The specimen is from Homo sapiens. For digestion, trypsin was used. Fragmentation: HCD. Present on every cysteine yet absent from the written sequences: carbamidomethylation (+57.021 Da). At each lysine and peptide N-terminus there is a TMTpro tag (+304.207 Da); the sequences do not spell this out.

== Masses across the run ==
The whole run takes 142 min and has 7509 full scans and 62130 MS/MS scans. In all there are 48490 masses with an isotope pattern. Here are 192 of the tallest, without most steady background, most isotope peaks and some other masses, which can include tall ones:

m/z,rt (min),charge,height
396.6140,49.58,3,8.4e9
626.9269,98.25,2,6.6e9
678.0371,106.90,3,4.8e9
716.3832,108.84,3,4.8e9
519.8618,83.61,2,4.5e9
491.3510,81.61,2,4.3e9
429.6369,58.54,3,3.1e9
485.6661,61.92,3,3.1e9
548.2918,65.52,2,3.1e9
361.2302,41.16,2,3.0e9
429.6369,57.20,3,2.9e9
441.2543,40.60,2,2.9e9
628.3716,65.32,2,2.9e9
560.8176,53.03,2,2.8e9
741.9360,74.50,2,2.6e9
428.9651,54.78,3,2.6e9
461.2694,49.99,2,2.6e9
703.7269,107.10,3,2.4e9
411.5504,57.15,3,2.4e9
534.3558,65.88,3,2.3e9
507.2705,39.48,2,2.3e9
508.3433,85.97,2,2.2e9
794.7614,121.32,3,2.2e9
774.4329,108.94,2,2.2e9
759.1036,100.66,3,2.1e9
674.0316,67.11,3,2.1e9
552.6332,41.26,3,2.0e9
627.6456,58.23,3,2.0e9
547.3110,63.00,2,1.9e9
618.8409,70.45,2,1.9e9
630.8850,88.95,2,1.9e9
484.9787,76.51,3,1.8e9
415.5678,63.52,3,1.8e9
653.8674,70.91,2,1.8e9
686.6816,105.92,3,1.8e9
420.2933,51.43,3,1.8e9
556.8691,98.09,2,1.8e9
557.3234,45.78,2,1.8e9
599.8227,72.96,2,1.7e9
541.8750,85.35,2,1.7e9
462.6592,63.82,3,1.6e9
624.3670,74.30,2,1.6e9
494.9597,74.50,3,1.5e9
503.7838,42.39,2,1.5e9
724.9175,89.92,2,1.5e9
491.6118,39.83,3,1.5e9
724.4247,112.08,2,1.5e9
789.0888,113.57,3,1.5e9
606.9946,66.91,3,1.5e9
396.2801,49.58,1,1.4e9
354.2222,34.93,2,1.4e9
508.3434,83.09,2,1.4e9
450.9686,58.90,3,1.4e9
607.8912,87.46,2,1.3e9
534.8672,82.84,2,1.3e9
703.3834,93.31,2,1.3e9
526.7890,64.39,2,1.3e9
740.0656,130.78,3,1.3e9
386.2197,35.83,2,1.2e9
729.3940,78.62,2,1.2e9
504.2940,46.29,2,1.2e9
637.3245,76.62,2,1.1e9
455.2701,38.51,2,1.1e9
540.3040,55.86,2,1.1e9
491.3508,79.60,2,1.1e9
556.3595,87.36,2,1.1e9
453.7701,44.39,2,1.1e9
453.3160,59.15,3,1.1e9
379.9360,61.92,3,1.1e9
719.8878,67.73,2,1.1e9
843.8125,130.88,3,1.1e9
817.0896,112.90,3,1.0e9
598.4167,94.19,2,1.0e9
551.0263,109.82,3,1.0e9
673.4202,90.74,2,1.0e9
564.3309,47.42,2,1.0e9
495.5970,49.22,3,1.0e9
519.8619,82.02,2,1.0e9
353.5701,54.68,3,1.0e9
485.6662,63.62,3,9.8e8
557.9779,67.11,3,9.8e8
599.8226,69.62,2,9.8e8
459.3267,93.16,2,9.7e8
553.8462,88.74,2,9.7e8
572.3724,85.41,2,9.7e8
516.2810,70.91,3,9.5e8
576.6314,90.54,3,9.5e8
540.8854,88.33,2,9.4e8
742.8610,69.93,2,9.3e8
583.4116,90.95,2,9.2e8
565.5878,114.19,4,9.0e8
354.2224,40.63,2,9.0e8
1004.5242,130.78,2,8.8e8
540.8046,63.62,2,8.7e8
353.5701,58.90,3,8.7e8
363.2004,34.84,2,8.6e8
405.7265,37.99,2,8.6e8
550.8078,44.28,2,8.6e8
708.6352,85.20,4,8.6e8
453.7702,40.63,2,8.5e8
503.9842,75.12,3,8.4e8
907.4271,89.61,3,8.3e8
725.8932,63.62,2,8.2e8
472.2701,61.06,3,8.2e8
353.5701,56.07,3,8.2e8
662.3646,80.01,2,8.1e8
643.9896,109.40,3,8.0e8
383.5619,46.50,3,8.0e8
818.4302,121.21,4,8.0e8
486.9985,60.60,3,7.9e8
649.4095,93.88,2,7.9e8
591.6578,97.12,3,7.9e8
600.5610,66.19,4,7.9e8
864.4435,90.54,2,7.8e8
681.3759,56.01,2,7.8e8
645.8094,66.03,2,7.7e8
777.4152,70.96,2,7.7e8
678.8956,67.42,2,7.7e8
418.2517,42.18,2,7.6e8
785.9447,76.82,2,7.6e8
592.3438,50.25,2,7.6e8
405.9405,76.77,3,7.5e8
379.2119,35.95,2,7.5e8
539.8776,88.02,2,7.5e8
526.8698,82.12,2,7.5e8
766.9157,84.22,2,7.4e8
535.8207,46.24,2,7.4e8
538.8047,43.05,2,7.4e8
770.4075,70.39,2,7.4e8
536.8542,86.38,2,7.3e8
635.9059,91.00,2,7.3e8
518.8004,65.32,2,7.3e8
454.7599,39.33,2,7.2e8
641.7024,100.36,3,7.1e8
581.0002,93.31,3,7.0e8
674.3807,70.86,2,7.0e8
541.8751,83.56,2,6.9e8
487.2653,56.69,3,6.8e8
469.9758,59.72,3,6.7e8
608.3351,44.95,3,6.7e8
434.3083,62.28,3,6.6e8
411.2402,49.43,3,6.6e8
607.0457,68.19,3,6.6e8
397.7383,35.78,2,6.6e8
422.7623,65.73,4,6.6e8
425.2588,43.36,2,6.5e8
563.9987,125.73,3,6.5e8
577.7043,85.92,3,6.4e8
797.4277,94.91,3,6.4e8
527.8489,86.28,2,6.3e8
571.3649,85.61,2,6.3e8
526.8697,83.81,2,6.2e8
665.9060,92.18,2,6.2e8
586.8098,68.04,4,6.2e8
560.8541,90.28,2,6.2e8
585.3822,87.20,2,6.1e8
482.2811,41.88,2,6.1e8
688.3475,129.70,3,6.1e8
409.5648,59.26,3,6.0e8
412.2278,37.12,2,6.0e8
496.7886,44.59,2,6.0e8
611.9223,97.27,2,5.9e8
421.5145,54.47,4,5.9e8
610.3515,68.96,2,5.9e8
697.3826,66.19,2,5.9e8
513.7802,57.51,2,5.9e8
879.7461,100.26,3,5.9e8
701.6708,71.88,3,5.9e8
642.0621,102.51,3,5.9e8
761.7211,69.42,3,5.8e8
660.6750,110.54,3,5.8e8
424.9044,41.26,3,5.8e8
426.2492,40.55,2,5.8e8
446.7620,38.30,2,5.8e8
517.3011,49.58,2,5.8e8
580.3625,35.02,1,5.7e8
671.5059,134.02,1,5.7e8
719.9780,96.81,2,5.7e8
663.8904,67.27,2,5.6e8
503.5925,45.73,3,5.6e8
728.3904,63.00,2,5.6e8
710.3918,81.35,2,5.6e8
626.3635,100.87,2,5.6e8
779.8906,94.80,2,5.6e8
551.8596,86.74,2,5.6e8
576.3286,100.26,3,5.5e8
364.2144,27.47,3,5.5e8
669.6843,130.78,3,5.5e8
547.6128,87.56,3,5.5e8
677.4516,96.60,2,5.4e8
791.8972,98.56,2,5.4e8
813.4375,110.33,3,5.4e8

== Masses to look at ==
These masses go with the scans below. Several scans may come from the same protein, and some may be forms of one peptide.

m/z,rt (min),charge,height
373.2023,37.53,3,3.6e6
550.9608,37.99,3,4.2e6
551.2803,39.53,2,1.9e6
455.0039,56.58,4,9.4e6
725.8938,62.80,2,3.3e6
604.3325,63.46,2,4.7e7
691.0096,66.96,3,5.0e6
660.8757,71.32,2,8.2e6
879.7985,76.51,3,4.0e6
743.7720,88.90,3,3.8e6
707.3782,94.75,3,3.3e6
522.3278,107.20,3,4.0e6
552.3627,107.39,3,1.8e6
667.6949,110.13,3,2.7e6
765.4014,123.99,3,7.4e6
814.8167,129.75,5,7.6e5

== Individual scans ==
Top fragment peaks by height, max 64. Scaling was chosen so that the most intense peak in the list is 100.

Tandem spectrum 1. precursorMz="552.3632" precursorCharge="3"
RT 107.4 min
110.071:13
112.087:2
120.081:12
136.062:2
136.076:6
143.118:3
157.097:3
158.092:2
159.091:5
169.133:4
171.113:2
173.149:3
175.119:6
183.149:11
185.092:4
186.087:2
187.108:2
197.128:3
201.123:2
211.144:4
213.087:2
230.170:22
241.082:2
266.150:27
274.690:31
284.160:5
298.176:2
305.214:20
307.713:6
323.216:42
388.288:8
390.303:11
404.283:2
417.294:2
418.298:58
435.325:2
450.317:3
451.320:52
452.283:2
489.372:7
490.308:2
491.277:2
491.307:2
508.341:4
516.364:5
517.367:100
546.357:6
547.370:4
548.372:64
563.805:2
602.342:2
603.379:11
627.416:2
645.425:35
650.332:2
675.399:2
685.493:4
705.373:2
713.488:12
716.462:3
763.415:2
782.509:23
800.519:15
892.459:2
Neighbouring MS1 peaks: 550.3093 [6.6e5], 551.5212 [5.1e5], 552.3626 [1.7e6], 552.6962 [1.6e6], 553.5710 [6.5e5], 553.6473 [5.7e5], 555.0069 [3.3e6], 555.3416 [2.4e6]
Marked peaks:
* 451.32 = y1
* 548.37 = y2
* 274.69 = y2 2+
* 645.43 = y3
* 323.22 = y3 2+
* 418.30 = b1
* 517.37 = b2
* 713.49 = b4
* 800.52 = b5
* 627.42 = y3-H2O
* 782.51 = b5-H2O
* 390.30 = a1
* 489.37 = a2
* 685.49 = a4
* 546.36 = parent-H2O 3+
* 157.10 = SP-CO internal
* 169.13 = VP-CO internal
* 183.15 = PL-CO internal
* 185.09 = SP internal
* 187.11 = VS internal
* 197.13 = VP internal
* 211.14 = PL internal
* 266.15 = PVS-H2O internal
* 284.16 = PVS internal
* 298.18 = SPL internal
* 305.21 = whole tag
Assignment: LVPVSPLPPK
Confidence in the match: 99%

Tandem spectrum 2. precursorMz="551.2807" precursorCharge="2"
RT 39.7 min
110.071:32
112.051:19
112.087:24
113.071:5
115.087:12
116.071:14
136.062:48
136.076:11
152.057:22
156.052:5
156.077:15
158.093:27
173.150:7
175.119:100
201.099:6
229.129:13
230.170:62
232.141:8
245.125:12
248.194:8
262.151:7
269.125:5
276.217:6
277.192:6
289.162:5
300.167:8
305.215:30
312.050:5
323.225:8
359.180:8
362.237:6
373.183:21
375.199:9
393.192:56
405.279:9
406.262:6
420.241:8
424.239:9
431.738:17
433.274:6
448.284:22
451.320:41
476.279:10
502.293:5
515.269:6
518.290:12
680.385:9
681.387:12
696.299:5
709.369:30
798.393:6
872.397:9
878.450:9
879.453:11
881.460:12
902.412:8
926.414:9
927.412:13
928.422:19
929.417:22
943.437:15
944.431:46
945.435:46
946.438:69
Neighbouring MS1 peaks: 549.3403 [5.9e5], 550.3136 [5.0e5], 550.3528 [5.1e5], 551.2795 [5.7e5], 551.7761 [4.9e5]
Marked peaks:
* 175.12 = y1
* 262.15 = y2
* 393.19 = y3
* 696.30 = y6
* 406.26 = b1
* 709.37 = b4
* 158.09 = y1-NH3
* 245.13 = y2-NH3
* 112.09 = imm R-NH3
* 305.22 = whole tag
Assignment: TTSDMSR
Confidence in the match: 90%

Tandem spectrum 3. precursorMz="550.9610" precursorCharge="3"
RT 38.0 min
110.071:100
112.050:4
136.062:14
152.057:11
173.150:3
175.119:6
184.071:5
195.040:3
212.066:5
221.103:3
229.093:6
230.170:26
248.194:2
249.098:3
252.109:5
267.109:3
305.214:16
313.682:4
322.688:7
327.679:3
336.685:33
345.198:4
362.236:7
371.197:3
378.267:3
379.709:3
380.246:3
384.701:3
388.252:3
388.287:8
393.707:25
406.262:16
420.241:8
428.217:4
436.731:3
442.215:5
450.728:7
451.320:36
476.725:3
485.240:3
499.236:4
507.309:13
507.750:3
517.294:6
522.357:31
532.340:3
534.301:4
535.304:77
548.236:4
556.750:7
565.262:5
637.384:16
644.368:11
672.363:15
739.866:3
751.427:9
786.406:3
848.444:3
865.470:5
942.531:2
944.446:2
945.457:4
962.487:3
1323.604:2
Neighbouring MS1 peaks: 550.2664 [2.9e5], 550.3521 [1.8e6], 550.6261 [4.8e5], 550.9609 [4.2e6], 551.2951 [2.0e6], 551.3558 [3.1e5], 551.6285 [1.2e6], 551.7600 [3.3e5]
Marked peaks:
* 451.32 = y1
* 522.36 = y2
* 637.38 = y3
* 751.43 = y4
* 865.47 = y5
* 406.26 = b1
* 535.30 = b2
* 672.36 = b3
* 336.69 = b3 2+
* 786.41 = b4
* 393.71 = b4 2+
* 450.73 = b5 2+
* 507.75 = b6 2+
* 565.26 = b7 2+
* 848.44 = y5-NH3
* 962.49 = y6-NH3
* 517.29 = b2-H2O
* 327.68 = b3-H2O 2+
* 384.70 = b4-H2O 2+
* 442.22 = b5-NH3 2+
* 499.24 = b6-NH3 2+
* 556.75 = b7-NH3 2+
* 378.27 = a1
* 507.31 = a2
* 644.37 = a3
* 229.09 = NN internal
* 249.10 = EH-H2O internal
* 252.11 = HN internal
* 267.11 = EH internal
* 110.07 = imm H
* 305.21 = whole tag
Assignment: TEHNNNDAK
Confidence in the match: 99%

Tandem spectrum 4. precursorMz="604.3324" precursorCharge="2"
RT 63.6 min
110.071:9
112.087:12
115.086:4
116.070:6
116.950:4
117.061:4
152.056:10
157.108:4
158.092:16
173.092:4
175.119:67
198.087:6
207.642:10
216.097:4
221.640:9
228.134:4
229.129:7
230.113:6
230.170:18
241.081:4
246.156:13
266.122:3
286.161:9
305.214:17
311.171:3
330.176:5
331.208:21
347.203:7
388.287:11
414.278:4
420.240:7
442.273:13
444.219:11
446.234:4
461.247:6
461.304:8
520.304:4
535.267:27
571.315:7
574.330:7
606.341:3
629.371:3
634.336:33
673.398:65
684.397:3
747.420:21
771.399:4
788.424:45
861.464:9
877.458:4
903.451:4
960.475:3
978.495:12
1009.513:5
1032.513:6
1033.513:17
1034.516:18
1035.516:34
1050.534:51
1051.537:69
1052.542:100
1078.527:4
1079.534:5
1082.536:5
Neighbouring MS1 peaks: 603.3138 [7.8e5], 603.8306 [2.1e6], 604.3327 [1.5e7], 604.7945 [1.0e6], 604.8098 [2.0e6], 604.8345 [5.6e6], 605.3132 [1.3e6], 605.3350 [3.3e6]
Marked peaks:
* 175.12 = y1
* 246.16 = y2
* 347.20 = y3
* 461.25 = y4
* 574.33 = y5
* 673.40 = y6
* 788.42 = y7
* 420.24 = b1
* 535.27 = b2
* 634.34 = b3
* 747.42 = b4
* 861.46 = b5
* 157.11 = y1-H2O
* 158.09 = y1-NH3
* 229.13 = y2-NH3
* 330.18 = y3-NH3
* 444.22 = y4-NH3
* 771.40 = y7-NH3
* 606.34 = a3
* 112.09 = imm R-NH3
* 305.21 = whole tag
Assignment: DDVLNTAR
Confidence in the match: 99%

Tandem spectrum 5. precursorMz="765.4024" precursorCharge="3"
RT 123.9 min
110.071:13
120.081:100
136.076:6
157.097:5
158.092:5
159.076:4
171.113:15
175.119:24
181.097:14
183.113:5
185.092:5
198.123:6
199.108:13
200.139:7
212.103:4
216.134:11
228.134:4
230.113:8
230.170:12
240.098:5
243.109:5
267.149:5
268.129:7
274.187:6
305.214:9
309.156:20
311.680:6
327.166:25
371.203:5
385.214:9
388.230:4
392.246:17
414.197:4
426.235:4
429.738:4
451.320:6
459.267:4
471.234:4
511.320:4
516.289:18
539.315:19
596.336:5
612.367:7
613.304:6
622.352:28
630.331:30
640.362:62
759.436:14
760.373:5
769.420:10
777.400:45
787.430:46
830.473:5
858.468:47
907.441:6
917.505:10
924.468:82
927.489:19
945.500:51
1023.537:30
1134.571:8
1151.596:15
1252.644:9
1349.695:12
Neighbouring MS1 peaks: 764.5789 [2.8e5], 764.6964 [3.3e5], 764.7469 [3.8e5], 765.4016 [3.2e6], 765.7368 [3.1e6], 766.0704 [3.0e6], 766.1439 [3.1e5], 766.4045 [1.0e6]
Marked peaks:
* 175.12 = y1
* 274.19 = y2
* 388.23 = y3
* 459.27 = y4
* 516.29 = y5
* 630.33 = y6
* 777.40 = y7
* 924.47 = y8
* 1023.54 = y9
* 1151.60 = y10
* 1252.64 = y11
* 1349.70 = y12
* 392.25 = b1
* 539.32 = b2
* 640.36 = b3
* 787.43 = b4
* 858.47 = b5
* 945.50 = b6
* 158.09 = y1-NH3
* 371.20 = y3-NH3
* 613.30 = y6-NH3
* 760.37 = y7-NH3
* 907.44 = y8-NH3
* 1134.57 = y10-NH3
* 622.35 = b3-H2O
* 769.42 = b4-H2O
* 927.49 = b6-H2O
* 511.32 = a2
* 612.37 = a3
* 759.44 = a4
* 830.47 = a5
* 917.51 = a6
* 157.10 = SP-CO internal
* 159.08 = AS internal
* 171.11 = PT-CO internal
* 181.10 = PT-H2O internal
* 185.09 = SP internal
* 199.11 = PT internal
* 200.14 = QV-CO internal
* 212.10 = TQ-H2O internal
* 228.13 = QV internal
* 230.11 = TQ internal
* 243.11 = NGA internal
* 309.16 = PTQ-H2O internal
* 327.17 = PTQ internal
* 414.20 = SPTQ internal
* 426.24 = PTQV internal
* 120.08 = imm F
* 305.21 = whole tag
Assignment: SFTFASPTQVFFNGANVR
Confidence in the match: 99%

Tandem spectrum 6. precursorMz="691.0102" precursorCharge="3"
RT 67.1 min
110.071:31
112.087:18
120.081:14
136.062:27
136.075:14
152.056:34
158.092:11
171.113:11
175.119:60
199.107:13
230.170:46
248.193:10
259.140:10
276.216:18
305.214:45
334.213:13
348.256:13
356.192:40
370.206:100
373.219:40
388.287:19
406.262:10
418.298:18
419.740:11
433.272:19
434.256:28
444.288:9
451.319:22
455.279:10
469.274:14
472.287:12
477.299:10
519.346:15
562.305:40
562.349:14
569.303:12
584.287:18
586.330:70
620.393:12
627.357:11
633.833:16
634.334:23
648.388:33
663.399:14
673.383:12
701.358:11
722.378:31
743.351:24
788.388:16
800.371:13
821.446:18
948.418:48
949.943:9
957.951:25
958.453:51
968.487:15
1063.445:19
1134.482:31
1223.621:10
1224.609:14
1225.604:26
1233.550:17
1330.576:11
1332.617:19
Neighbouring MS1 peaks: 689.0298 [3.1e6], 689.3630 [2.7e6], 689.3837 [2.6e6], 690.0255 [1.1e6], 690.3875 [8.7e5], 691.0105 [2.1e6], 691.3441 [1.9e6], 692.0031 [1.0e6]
Marked peaks:
* 175.12 = y1
* 373.22 = y3
* 472.29 = y4
* 586.33 = y5
* 701.36 = y6
* 788.39 = y7
* 948.42 = y8
* 1063.45 = y9
* 1134.48 = y10
* 1233.55 = y11
* 1332.62 = y12
* 370.21 = b3 2+
* 419.74 = b4 2+
* 469.27 = b5 2+
* 562.31 = b7 2+
* 743.35 = b10 2+
* 800.37 = b11 2+
* 158.09 = y1-NH3
* 259.14 = y2-NH3
* 356.19 = y3-NH3
* 569.30 = y5-NH3
* 722.38 = b3-NH3
* 821.45 = b4-NH3
* 171.11 = VA internal
* 199.11 = PT internal
* 112.09 = imm R-NH3
* 136.08 = imm Y
* 305.21 = whole tag
Assignment: RYDVVADCSDNVPTR
Confidence in the match: 99%

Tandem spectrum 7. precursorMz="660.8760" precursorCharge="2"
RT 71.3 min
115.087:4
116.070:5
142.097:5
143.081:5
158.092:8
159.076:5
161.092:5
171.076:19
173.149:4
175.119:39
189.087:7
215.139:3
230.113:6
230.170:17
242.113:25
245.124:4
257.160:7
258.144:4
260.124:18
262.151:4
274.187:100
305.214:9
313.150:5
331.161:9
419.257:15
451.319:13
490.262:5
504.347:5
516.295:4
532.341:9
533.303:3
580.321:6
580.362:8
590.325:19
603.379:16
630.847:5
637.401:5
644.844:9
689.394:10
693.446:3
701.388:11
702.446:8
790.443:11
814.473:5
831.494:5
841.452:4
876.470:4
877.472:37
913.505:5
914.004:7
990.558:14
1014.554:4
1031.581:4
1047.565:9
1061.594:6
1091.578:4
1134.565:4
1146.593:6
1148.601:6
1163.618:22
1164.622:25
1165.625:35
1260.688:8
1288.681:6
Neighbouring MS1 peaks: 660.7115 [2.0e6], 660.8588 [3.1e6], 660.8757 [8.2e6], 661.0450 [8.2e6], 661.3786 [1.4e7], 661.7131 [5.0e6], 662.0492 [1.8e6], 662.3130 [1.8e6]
Marked peaks:
* 175.12 = y1
* 274.19 = y2
* 490.26 = y4
* 419.26 = b1
* 532.34 = b2
* 603.38 = b3
* 702.45 = b4
* 831.49 = b5
* 1047.57 = b7
* 158.09 = y1-NH3
* 257.16 = y2-NH3
* 504.35 = a2
* 305.21 = whole tag
Assignment: NIAVETDVR
Confidence in the match: 99%

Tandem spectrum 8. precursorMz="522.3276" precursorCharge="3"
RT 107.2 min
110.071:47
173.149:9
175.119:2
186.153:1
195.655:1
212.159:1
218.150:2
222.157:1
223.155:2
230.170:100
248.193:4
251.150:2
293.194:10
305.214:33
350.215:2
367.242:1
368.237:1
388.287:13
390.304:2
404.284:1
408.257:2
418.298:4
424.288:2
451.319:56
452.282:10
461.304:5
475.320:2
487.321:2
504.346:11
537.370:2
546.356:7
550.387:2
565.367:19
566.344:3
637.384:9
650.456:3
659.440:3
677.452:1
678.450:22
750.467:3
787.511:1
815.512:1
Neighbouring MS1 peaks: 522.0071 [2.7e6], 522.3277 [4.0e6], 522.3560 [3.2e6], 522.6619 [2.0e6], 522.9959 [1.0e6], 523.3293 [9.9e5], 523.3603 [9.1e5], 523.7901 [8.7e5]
Marked peaks:
* 451.32 = y1
* 566.34 = y2
* 637.38 = y3
* 750.47 = y4
* 452.28 = b1
* 565.37 = b2
* 678.45 = b3
* 815.51 = b4
* 408.26 = b4 2+
* 424.29 = a1
* 537.37 = a2
* 650.46 = a3
* 787.51 = a4
* 223.16 = LH-CO internal
* 251.15 = LH internal
* 110.07 = imm H
* 305.21 = whole tag
Assignment: FLLHLADK
Confidence in the match: 99%

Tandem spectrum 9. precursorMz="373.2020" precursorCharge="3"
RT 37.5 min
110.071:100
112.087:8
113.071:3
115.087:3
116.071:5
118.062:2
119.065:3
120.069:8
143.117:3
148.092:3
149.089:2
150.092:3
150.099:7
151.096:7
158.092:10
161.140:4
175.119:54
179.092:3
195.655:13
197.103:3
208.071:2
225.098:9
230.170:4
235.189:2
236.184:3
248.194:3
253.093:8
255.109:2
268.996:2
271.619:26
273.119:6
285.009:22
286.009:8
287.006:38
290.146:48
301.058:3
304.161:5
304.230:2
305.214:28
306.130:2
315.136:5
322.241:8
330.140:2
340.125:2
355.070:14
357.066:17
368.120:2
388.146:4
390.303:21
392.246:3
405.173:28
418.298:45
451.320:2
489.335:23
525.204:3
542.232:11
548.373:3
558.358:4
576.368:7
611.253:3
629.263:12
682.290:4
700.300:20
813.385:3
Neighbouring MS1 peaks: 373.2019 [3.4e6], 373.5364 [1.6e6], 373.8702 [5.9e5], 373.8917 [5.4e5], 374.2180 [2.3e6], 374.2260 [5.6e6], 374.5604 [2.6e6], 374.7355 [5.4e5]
Marked peaks:
* 175.12 = y1
* 290.15 = y2
* 405.17 = y3
* 542.23 = y4
* 271.62 = y4 2+
* 629.26 = y5
* 315.14 = y5 2+
* 700.30 = y6
* 418.30 = b1
* 489.34 = b2
* 576.37 = b3
* 158.09 = y1-NH3
* 273.12 = y2-NH3
* 388.15 = y3-NH3
* 525.20 = y4-NH3
* 611.25 = y5-H2O
* 306.13 = y5-H2O 2+
* 682.29 = y6-H2O
* 558.36 = b3-H2O
* 390.30 = a1
* 548.37 = a3
* 197.10 = SH-CO internal
* 225.10 = SH internal
* 253.09 = HD internal
* 340.13 = SHD internal
* 368.12 = HDD internal
* 110.07 = imm H
* 112.09 = imm R-NH3
* 305.21 = whole tag
Assignment: IASHDDR
Confidence in the match: 99%

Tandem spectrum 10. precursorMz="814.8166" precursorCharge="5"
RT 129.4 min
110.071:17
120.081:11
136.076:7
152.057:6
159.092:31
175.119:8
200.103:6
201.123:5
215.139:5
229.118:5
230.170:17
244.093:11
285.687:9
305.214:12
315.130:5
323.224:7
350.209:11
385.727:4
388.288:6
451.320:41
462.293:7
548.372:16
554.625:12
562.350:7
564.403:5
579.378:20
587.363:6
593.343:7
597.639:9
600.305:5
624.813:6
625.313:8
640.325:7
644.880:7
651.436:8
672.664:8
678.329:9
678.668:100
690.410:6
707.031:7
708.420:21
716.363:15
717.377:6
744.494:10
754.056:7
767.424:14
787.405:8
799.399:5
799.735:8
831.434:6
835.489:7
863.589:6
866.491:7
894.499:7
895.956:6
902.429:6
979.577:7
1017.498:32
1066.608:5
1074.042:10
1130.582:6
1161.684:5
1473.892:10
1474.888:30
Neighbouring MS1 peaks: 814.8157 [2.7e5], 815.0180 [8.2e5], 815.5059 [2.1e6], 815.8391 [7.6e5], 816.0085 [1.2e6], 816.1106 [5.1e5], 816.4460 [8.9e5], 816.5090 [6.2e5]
Marked peaks:
* 451.32 = y1
* 579.38 = y2
* 708.42 = y3
* 894.50 = y4
* 462.29 = b3 2+
* 587.36 = b5 2+
* 644.88 = b6 2+
* 831.43 = b9 2+
* 554.63 = b9 3+
* 895.96 = b10 2+
* 597.64 = b10 3+
* 640.33 = b11 3+
* 1017.50 = b12 2+
* 678.67 = b12 3+
* 1074.04 = b13 2+
* 716.36 = b13 3+
* 1130.58 = b14 2+
* 754.06 = b14 3+
* 562.35 = y2-NH3
* 690.41 = y3-H2O
* 200.10 = AQ internal
* 201.12 = DL-CO internal
* 229.12 = DL internal
* 244.09 = QD internal
* 315.13 = AQD internal
* 110.07 = imm H
* 159.09 = imm W
* 305.21 = whole tag
Assignment: KADLHDEEDEQDILLAQDLEDMWEQK via the M+1 peak
Confidence in the match: 98%

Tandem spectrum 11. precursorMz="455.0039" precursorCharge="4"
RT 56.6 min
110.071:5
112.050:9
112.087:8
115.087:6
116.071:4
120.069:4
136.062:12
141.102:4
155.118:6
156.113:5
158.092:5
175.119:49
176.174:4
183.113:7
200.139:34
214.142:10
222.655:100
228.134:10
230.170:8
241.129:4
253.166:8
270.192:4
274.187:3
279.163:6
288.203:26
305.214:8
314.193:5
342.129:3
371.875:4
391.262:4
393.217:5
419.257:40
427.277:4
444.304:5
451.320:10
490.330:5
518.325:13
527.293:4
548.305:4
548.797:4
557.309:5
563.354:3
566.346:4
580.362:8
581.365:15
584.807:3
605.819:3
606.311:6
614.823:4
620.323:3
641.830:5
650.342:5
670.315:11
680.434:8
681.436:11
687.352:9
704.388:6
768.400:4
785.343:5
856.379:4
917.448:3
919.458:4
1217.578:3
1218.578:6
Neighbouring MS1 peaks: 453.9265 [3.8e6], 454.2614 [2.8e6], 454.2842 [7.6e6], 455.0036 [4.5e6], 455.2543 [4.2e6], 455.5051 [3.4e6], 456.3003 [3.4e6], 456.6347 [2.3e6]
Marked peaks:
* 175.12 = y1
* 444.30 = y3
* 222.66 = y3 2+
* 393.22 = y6 2+
* 557.31 = y9 2+
* 371.88 = y9 3+
* 614.82 = y10 2+
* 650.34 = y11 2+
* 419.26 = b1
* 518.33 = b2
* 704.39 = b4
* 687.35 = b10 2+
* 158.09 = y1-NH3
* 314.19 = y2-NH3
* 427.28 = y3-NH3
* 214.14 = y3-NH3 2+
* 768.40 = y6-NH3
* 548.80 = y9-NH3 2+
* 605.82 = y10-H2O 2+
* 606.31 = y10-NH3 2+
* 641.83 = y11-NH3 2+
* 391.26 = a1
* 490.33 = a2
* 270.19 = LR internal
* 342.13 = PED internal
* 112.09 = imm R-NH3
* 305.21 = whole tag
Assignment: NVADATRPEDLRR
Confidence in the match: 99%

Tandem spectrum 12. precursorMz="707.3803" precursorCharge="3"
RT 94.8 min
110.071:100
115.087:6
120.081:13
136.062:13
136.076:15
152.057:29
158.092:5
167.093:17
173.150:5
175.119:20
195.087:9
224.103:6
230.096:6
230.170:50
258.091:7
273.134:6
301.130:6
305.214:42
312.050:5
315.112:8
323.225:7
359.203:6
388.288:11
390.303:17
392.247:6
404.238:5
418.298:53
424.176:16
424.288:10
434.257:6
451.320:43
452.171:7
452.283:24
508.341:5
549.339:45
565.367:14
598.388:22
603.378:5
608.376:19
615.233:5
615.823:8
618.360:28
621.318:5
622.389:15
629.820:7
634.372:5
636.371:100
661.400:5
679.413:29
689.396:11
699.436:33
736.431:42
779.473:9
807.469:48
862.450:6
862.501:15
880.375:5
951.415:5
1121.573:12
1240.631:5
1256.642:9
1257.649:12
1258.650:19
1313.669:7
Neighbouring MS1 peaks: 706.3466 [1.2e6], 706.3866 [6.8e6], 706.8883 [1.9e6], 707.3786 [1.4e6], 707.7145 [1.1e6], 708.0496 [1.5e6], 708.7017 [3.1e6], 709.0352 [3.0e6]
Marked peaks:
* 451.32 = y1
* 598.39 = y2
* 699.44 = y3
* 862.50 = y4
* 1313.67 = y8
* 452.28 = b1
* 565.37 = b2
* 622.39 = b3
* 736.43 = b4
* 807.47 = b5
* 1121.57 = b8
* 629.82 = b9 2+
* 1240.63 = b9-H2O
* 424.29 = a1
* 779.47 = a5
* 315.11 = PCG internal
* 452.17 = PCGH internal
* 615.23 = PCGHY internal
* 110.07 = imm H
* 120.08 = imm F
* 136.08 = imm Y
* 305.21 = whole tag
Assignment: FLGNAPCGHYTFK
Confidence in the match: 99%

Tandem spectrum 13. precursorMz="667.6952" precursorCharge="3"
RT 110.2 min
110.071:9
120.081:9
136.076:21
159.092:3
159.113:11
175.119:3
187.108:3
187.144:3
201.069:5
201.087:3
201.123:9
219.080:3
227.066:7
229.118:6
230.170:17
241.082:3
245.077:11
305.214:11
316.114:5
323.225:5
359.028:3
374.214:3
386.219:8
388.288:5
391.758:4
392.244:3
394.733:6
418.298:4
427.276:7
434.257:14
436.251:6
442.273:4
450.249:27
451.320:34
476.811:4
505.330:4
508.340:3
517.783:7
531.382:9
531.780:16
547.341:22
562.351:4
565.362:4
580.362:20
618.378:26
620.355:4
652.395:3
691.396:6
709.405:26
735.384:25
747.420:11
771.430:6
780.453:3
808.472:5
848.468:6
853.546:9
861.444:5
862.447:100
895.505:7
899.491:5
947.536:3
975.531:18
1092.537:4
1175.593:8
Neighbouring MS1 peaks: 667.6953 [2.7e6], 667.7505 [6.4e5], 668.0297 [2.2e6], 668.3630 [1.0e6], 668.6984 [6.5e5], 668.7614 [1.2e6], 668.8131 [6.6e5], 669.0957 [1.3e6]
Marked peaks:
* 451.32 = y1
* 580.36 = y2
* 709.41 = y3
* 808.47 = y4
* 895.51 = y5
* 434.26 = b1
* 547.34 = b2
* 618.38 = b3
* 747.42 = b4
* 862.45 = b5
* 975.53 = b6
* 562.35 = y2-H2O
* 691.40 = y3-H2O
* 1175.59 = b8-H2O
* 947.54 = a6
* 159.11 = SV-CO internal
* 187.11 = SV internal
* 201.07 = MS-H2O internal
* 201.09 = AE internal
* 201.12 = DI-CO internal
* 219.08 = MS internal
* 227.07 = ED-H2O internal
* 229.12 = DI internal
* 245.08 = ED internal
* 316.11 = AED internal
* 305.21 = whole tag
Assignment: ELAEDIMSVEEK
Confidence in the match: 99%

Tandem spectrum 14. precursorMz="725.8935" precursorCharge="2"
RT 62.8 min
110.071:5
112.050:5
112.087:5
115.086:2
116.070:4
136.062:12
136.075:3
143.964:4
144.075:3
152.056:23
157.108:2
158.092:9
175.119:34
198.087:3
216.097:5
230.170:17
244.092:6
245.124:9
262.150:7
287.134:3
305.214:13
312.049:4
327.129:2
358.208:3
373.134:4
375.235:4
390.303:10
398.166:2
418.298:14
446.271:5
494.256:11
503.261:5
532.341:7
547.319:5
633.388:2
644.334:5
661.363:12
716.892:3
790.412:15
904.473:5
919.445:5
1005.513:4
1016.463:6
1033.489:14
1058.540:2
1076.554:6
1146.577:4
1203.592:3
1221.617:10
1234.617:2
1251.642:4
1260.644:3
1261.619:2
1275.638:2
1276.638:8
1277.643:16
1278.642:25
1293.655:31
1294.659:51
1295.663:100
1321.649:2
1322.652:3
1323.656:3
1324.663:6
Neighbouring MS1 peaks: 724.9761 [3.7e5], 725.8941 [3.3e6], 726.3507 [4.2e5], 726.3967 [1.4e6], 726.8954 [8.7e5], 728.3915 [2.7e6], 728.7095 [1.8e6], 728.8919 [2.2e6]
Marked peaks:
* 175.12 = y1
* 262.15 = y2
* 375.24 = y3
* 446.27 = y4
* 547.32 = y5
* 661.36 = y6
* 919.45 = y8
* 1033.49 = y9
* 418.30 = b1
* 532.34 = b2
* 904.47 = b5
* 1005.51 = b6
* 1076.55 = b7
* 157.11 = y1-H2O
* 158.09 = y1-NH3
* 245.12 = y2-NH3
* 358.21 = y3-NH3
* 644.33 = y6-NH3
* 1016.46 = y9-NH3
* 1058.54 = b7-H2O
* 390.30 = a1
* 633.39 = a3
* 716.89 = parent-H2O 2+
* 287.13 = NTA internal
* 373.13 = NEE internal
* 112.09 = imm R-NH3
* 305.21 = whole tag
Assignment: INEENTAISR
Confidence in the match: 99%

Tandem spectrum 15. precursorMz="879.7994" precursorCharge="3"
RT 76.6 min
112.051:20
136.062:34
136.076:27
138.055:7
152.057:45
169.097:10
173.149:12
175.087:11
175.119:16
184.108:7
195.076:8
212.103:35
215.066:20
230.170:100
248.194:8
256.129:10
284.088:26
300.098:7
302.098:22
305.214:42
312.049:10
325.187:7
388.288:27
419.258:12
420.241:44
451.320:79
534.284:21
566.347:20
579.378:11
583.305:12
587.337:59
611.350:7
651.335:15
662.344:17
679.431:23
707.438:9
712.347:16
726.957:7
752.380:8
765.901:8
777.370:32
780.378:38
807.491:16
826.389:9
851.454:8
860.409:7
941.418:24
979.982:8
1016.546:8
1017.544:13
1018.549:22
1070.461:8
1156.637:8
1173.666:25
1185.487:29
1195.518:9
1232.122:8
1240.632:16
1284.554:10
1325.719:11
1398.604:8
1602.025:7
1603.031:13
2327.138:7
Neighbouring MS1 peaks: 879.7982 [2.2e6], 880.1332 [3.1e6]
Marked peaks:
* 451.32 = y1
* 566.35 = y2
* 679.43 = y3
* 807.49 = y4
* 726.96 = y7 2+
* 420.24 = b1
* 583.31 = b2
* 712.35 = b3
* 826.39 = b4
* 941.42 = b5
* 1070.46 = b6
* 1185.49 = b7
* 1284.55 = b8
* 1398.60 = b9
* 979.98 = b11 2+
* 136.08 = imm Y
* 305.21 = whole tag
Assignment: DYENDEDVNKQLDK
Confidence in the match: 99%

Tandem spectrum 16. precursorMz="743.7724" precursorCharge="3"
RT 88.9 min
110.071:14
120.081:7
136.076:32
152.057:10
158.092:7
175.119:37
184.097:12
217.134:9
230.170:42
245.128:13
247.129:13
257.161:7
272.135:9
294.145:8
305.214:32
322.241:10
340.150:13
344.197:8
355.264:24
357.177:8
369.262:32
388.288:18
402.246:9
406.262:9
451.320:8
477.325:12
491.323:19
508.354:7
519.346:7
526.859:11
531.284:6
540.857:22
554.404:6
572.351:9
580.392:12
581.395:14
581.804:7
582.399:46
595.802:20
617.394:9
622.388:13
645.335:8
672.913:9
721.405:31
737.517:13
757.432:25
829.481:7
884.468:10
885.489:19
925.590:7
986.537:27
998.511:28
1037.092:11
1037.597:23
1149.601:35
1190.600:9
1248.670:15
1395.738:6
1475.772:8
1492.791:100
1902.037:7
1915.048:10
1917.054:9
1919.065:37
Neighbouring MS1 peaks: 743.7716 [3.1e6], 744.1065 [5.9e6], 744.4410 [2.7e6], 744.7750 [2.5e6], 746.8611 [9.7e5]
Marked peaks:
* 175.12 = y1
* 402.25 = y3
* 572.35 = y5
* 757.43 = y7
* 885.49 = y8
* 986.54 = y9
* 1149.60 = y10
* 1248.67 = y11
* 1395.74 = y12
* 1492.79 = y13
* 737.52 = b1
* 369.26 = b1 2+
* 491.32 = b3 2+
* 540.86 = b4 2+
* 622.39 = b5 2+
* 672.91 = b6 2+
* 829.48 = b9 2+
* 158.09 = y1-NH3
* 272.14 = y2-NH3
* 1475.77 = y13-NH3
* 217.13 = PF-CO internal
* 245.13 = PF internal
* 344.20 = PFV internal
* 120.08 = imm F
* 136.08 = imm Y
* 305.21 = whole tag
Assignment: KPFVYTQGQAVLNR
Confidence in the match: 99%

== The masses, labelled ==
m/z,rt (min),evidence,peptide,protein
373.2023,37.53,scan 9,IASHDDR,N4BP1
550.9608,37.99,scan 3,TEHNNNDAK,C2orf49
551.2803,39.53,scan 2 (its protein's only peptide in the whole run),TTSDMSR,NOB1 (rests on one peptide)
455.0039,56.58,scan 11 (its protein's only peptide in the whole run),NVADATRPEDLRR,SRSF12 (rests on one peptide)
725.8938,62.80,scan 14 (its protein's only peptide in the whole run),INEENTAISR,UGGT2 (rests on one peptide)
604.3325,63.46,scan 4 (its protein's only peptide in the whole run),DDVLNTAR,TMLHE (rests on one peptide)
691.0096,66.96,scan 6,RYDVVADCSDNVPTR,MOCS3
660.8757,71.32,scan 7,NIAVETDVR,C2orf49
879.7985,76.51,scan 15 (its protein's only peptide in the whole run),DYENDEDVNKQLDK,TRAPPC3 (rests on one peptide)
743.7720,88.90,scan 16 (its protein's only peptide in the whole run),KPFVYTQGQAVLNR,RNPEP (rests on one peptide)
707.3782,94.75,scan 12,FLGNAPCGHYTFK,MRPL46
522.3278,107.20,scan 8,FLLHLADK,N4BP1
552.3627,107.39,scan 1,LVPVSPLPPK,MOCS3
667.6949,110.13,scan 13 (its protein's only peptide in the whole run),ELAEDIMSVEEK,TTC19 (rests on one peptide)
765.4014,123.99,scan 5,SFTFASPTQVFFNGANVR,ATP5F1D
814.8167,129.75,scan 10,KADLHDEEDEQDILLAQDLEDMWEQK via the M+1 peak,MRPL46

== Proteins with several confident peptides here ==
- Scans 1 and 6: 2 peptides of Adenylyltransferase and sulfurtransferase MOCS3 (MOCS3, O95396). These scans cover residues 43-52 and 172-186 of its 460 residues.
- Scans 3 and 7: 2 peptides of Ashwin (C2orf49, Q9BVC5). These scans cover residues 35-43 and 164-172 of its 232 residues.
- Scans 8 and 9: 2 peptides of NEDD4-binding protein 1 (N4BP1, O75113). These scans cover residues 700-714 of its 896 residues.
- Scans 10 and 12: 2 peptides of Large ribosomal subunit protein mL46 (MRPL46, Q9H2W6). These scans cover residues 102-127 and 204-216 of its 279 residues.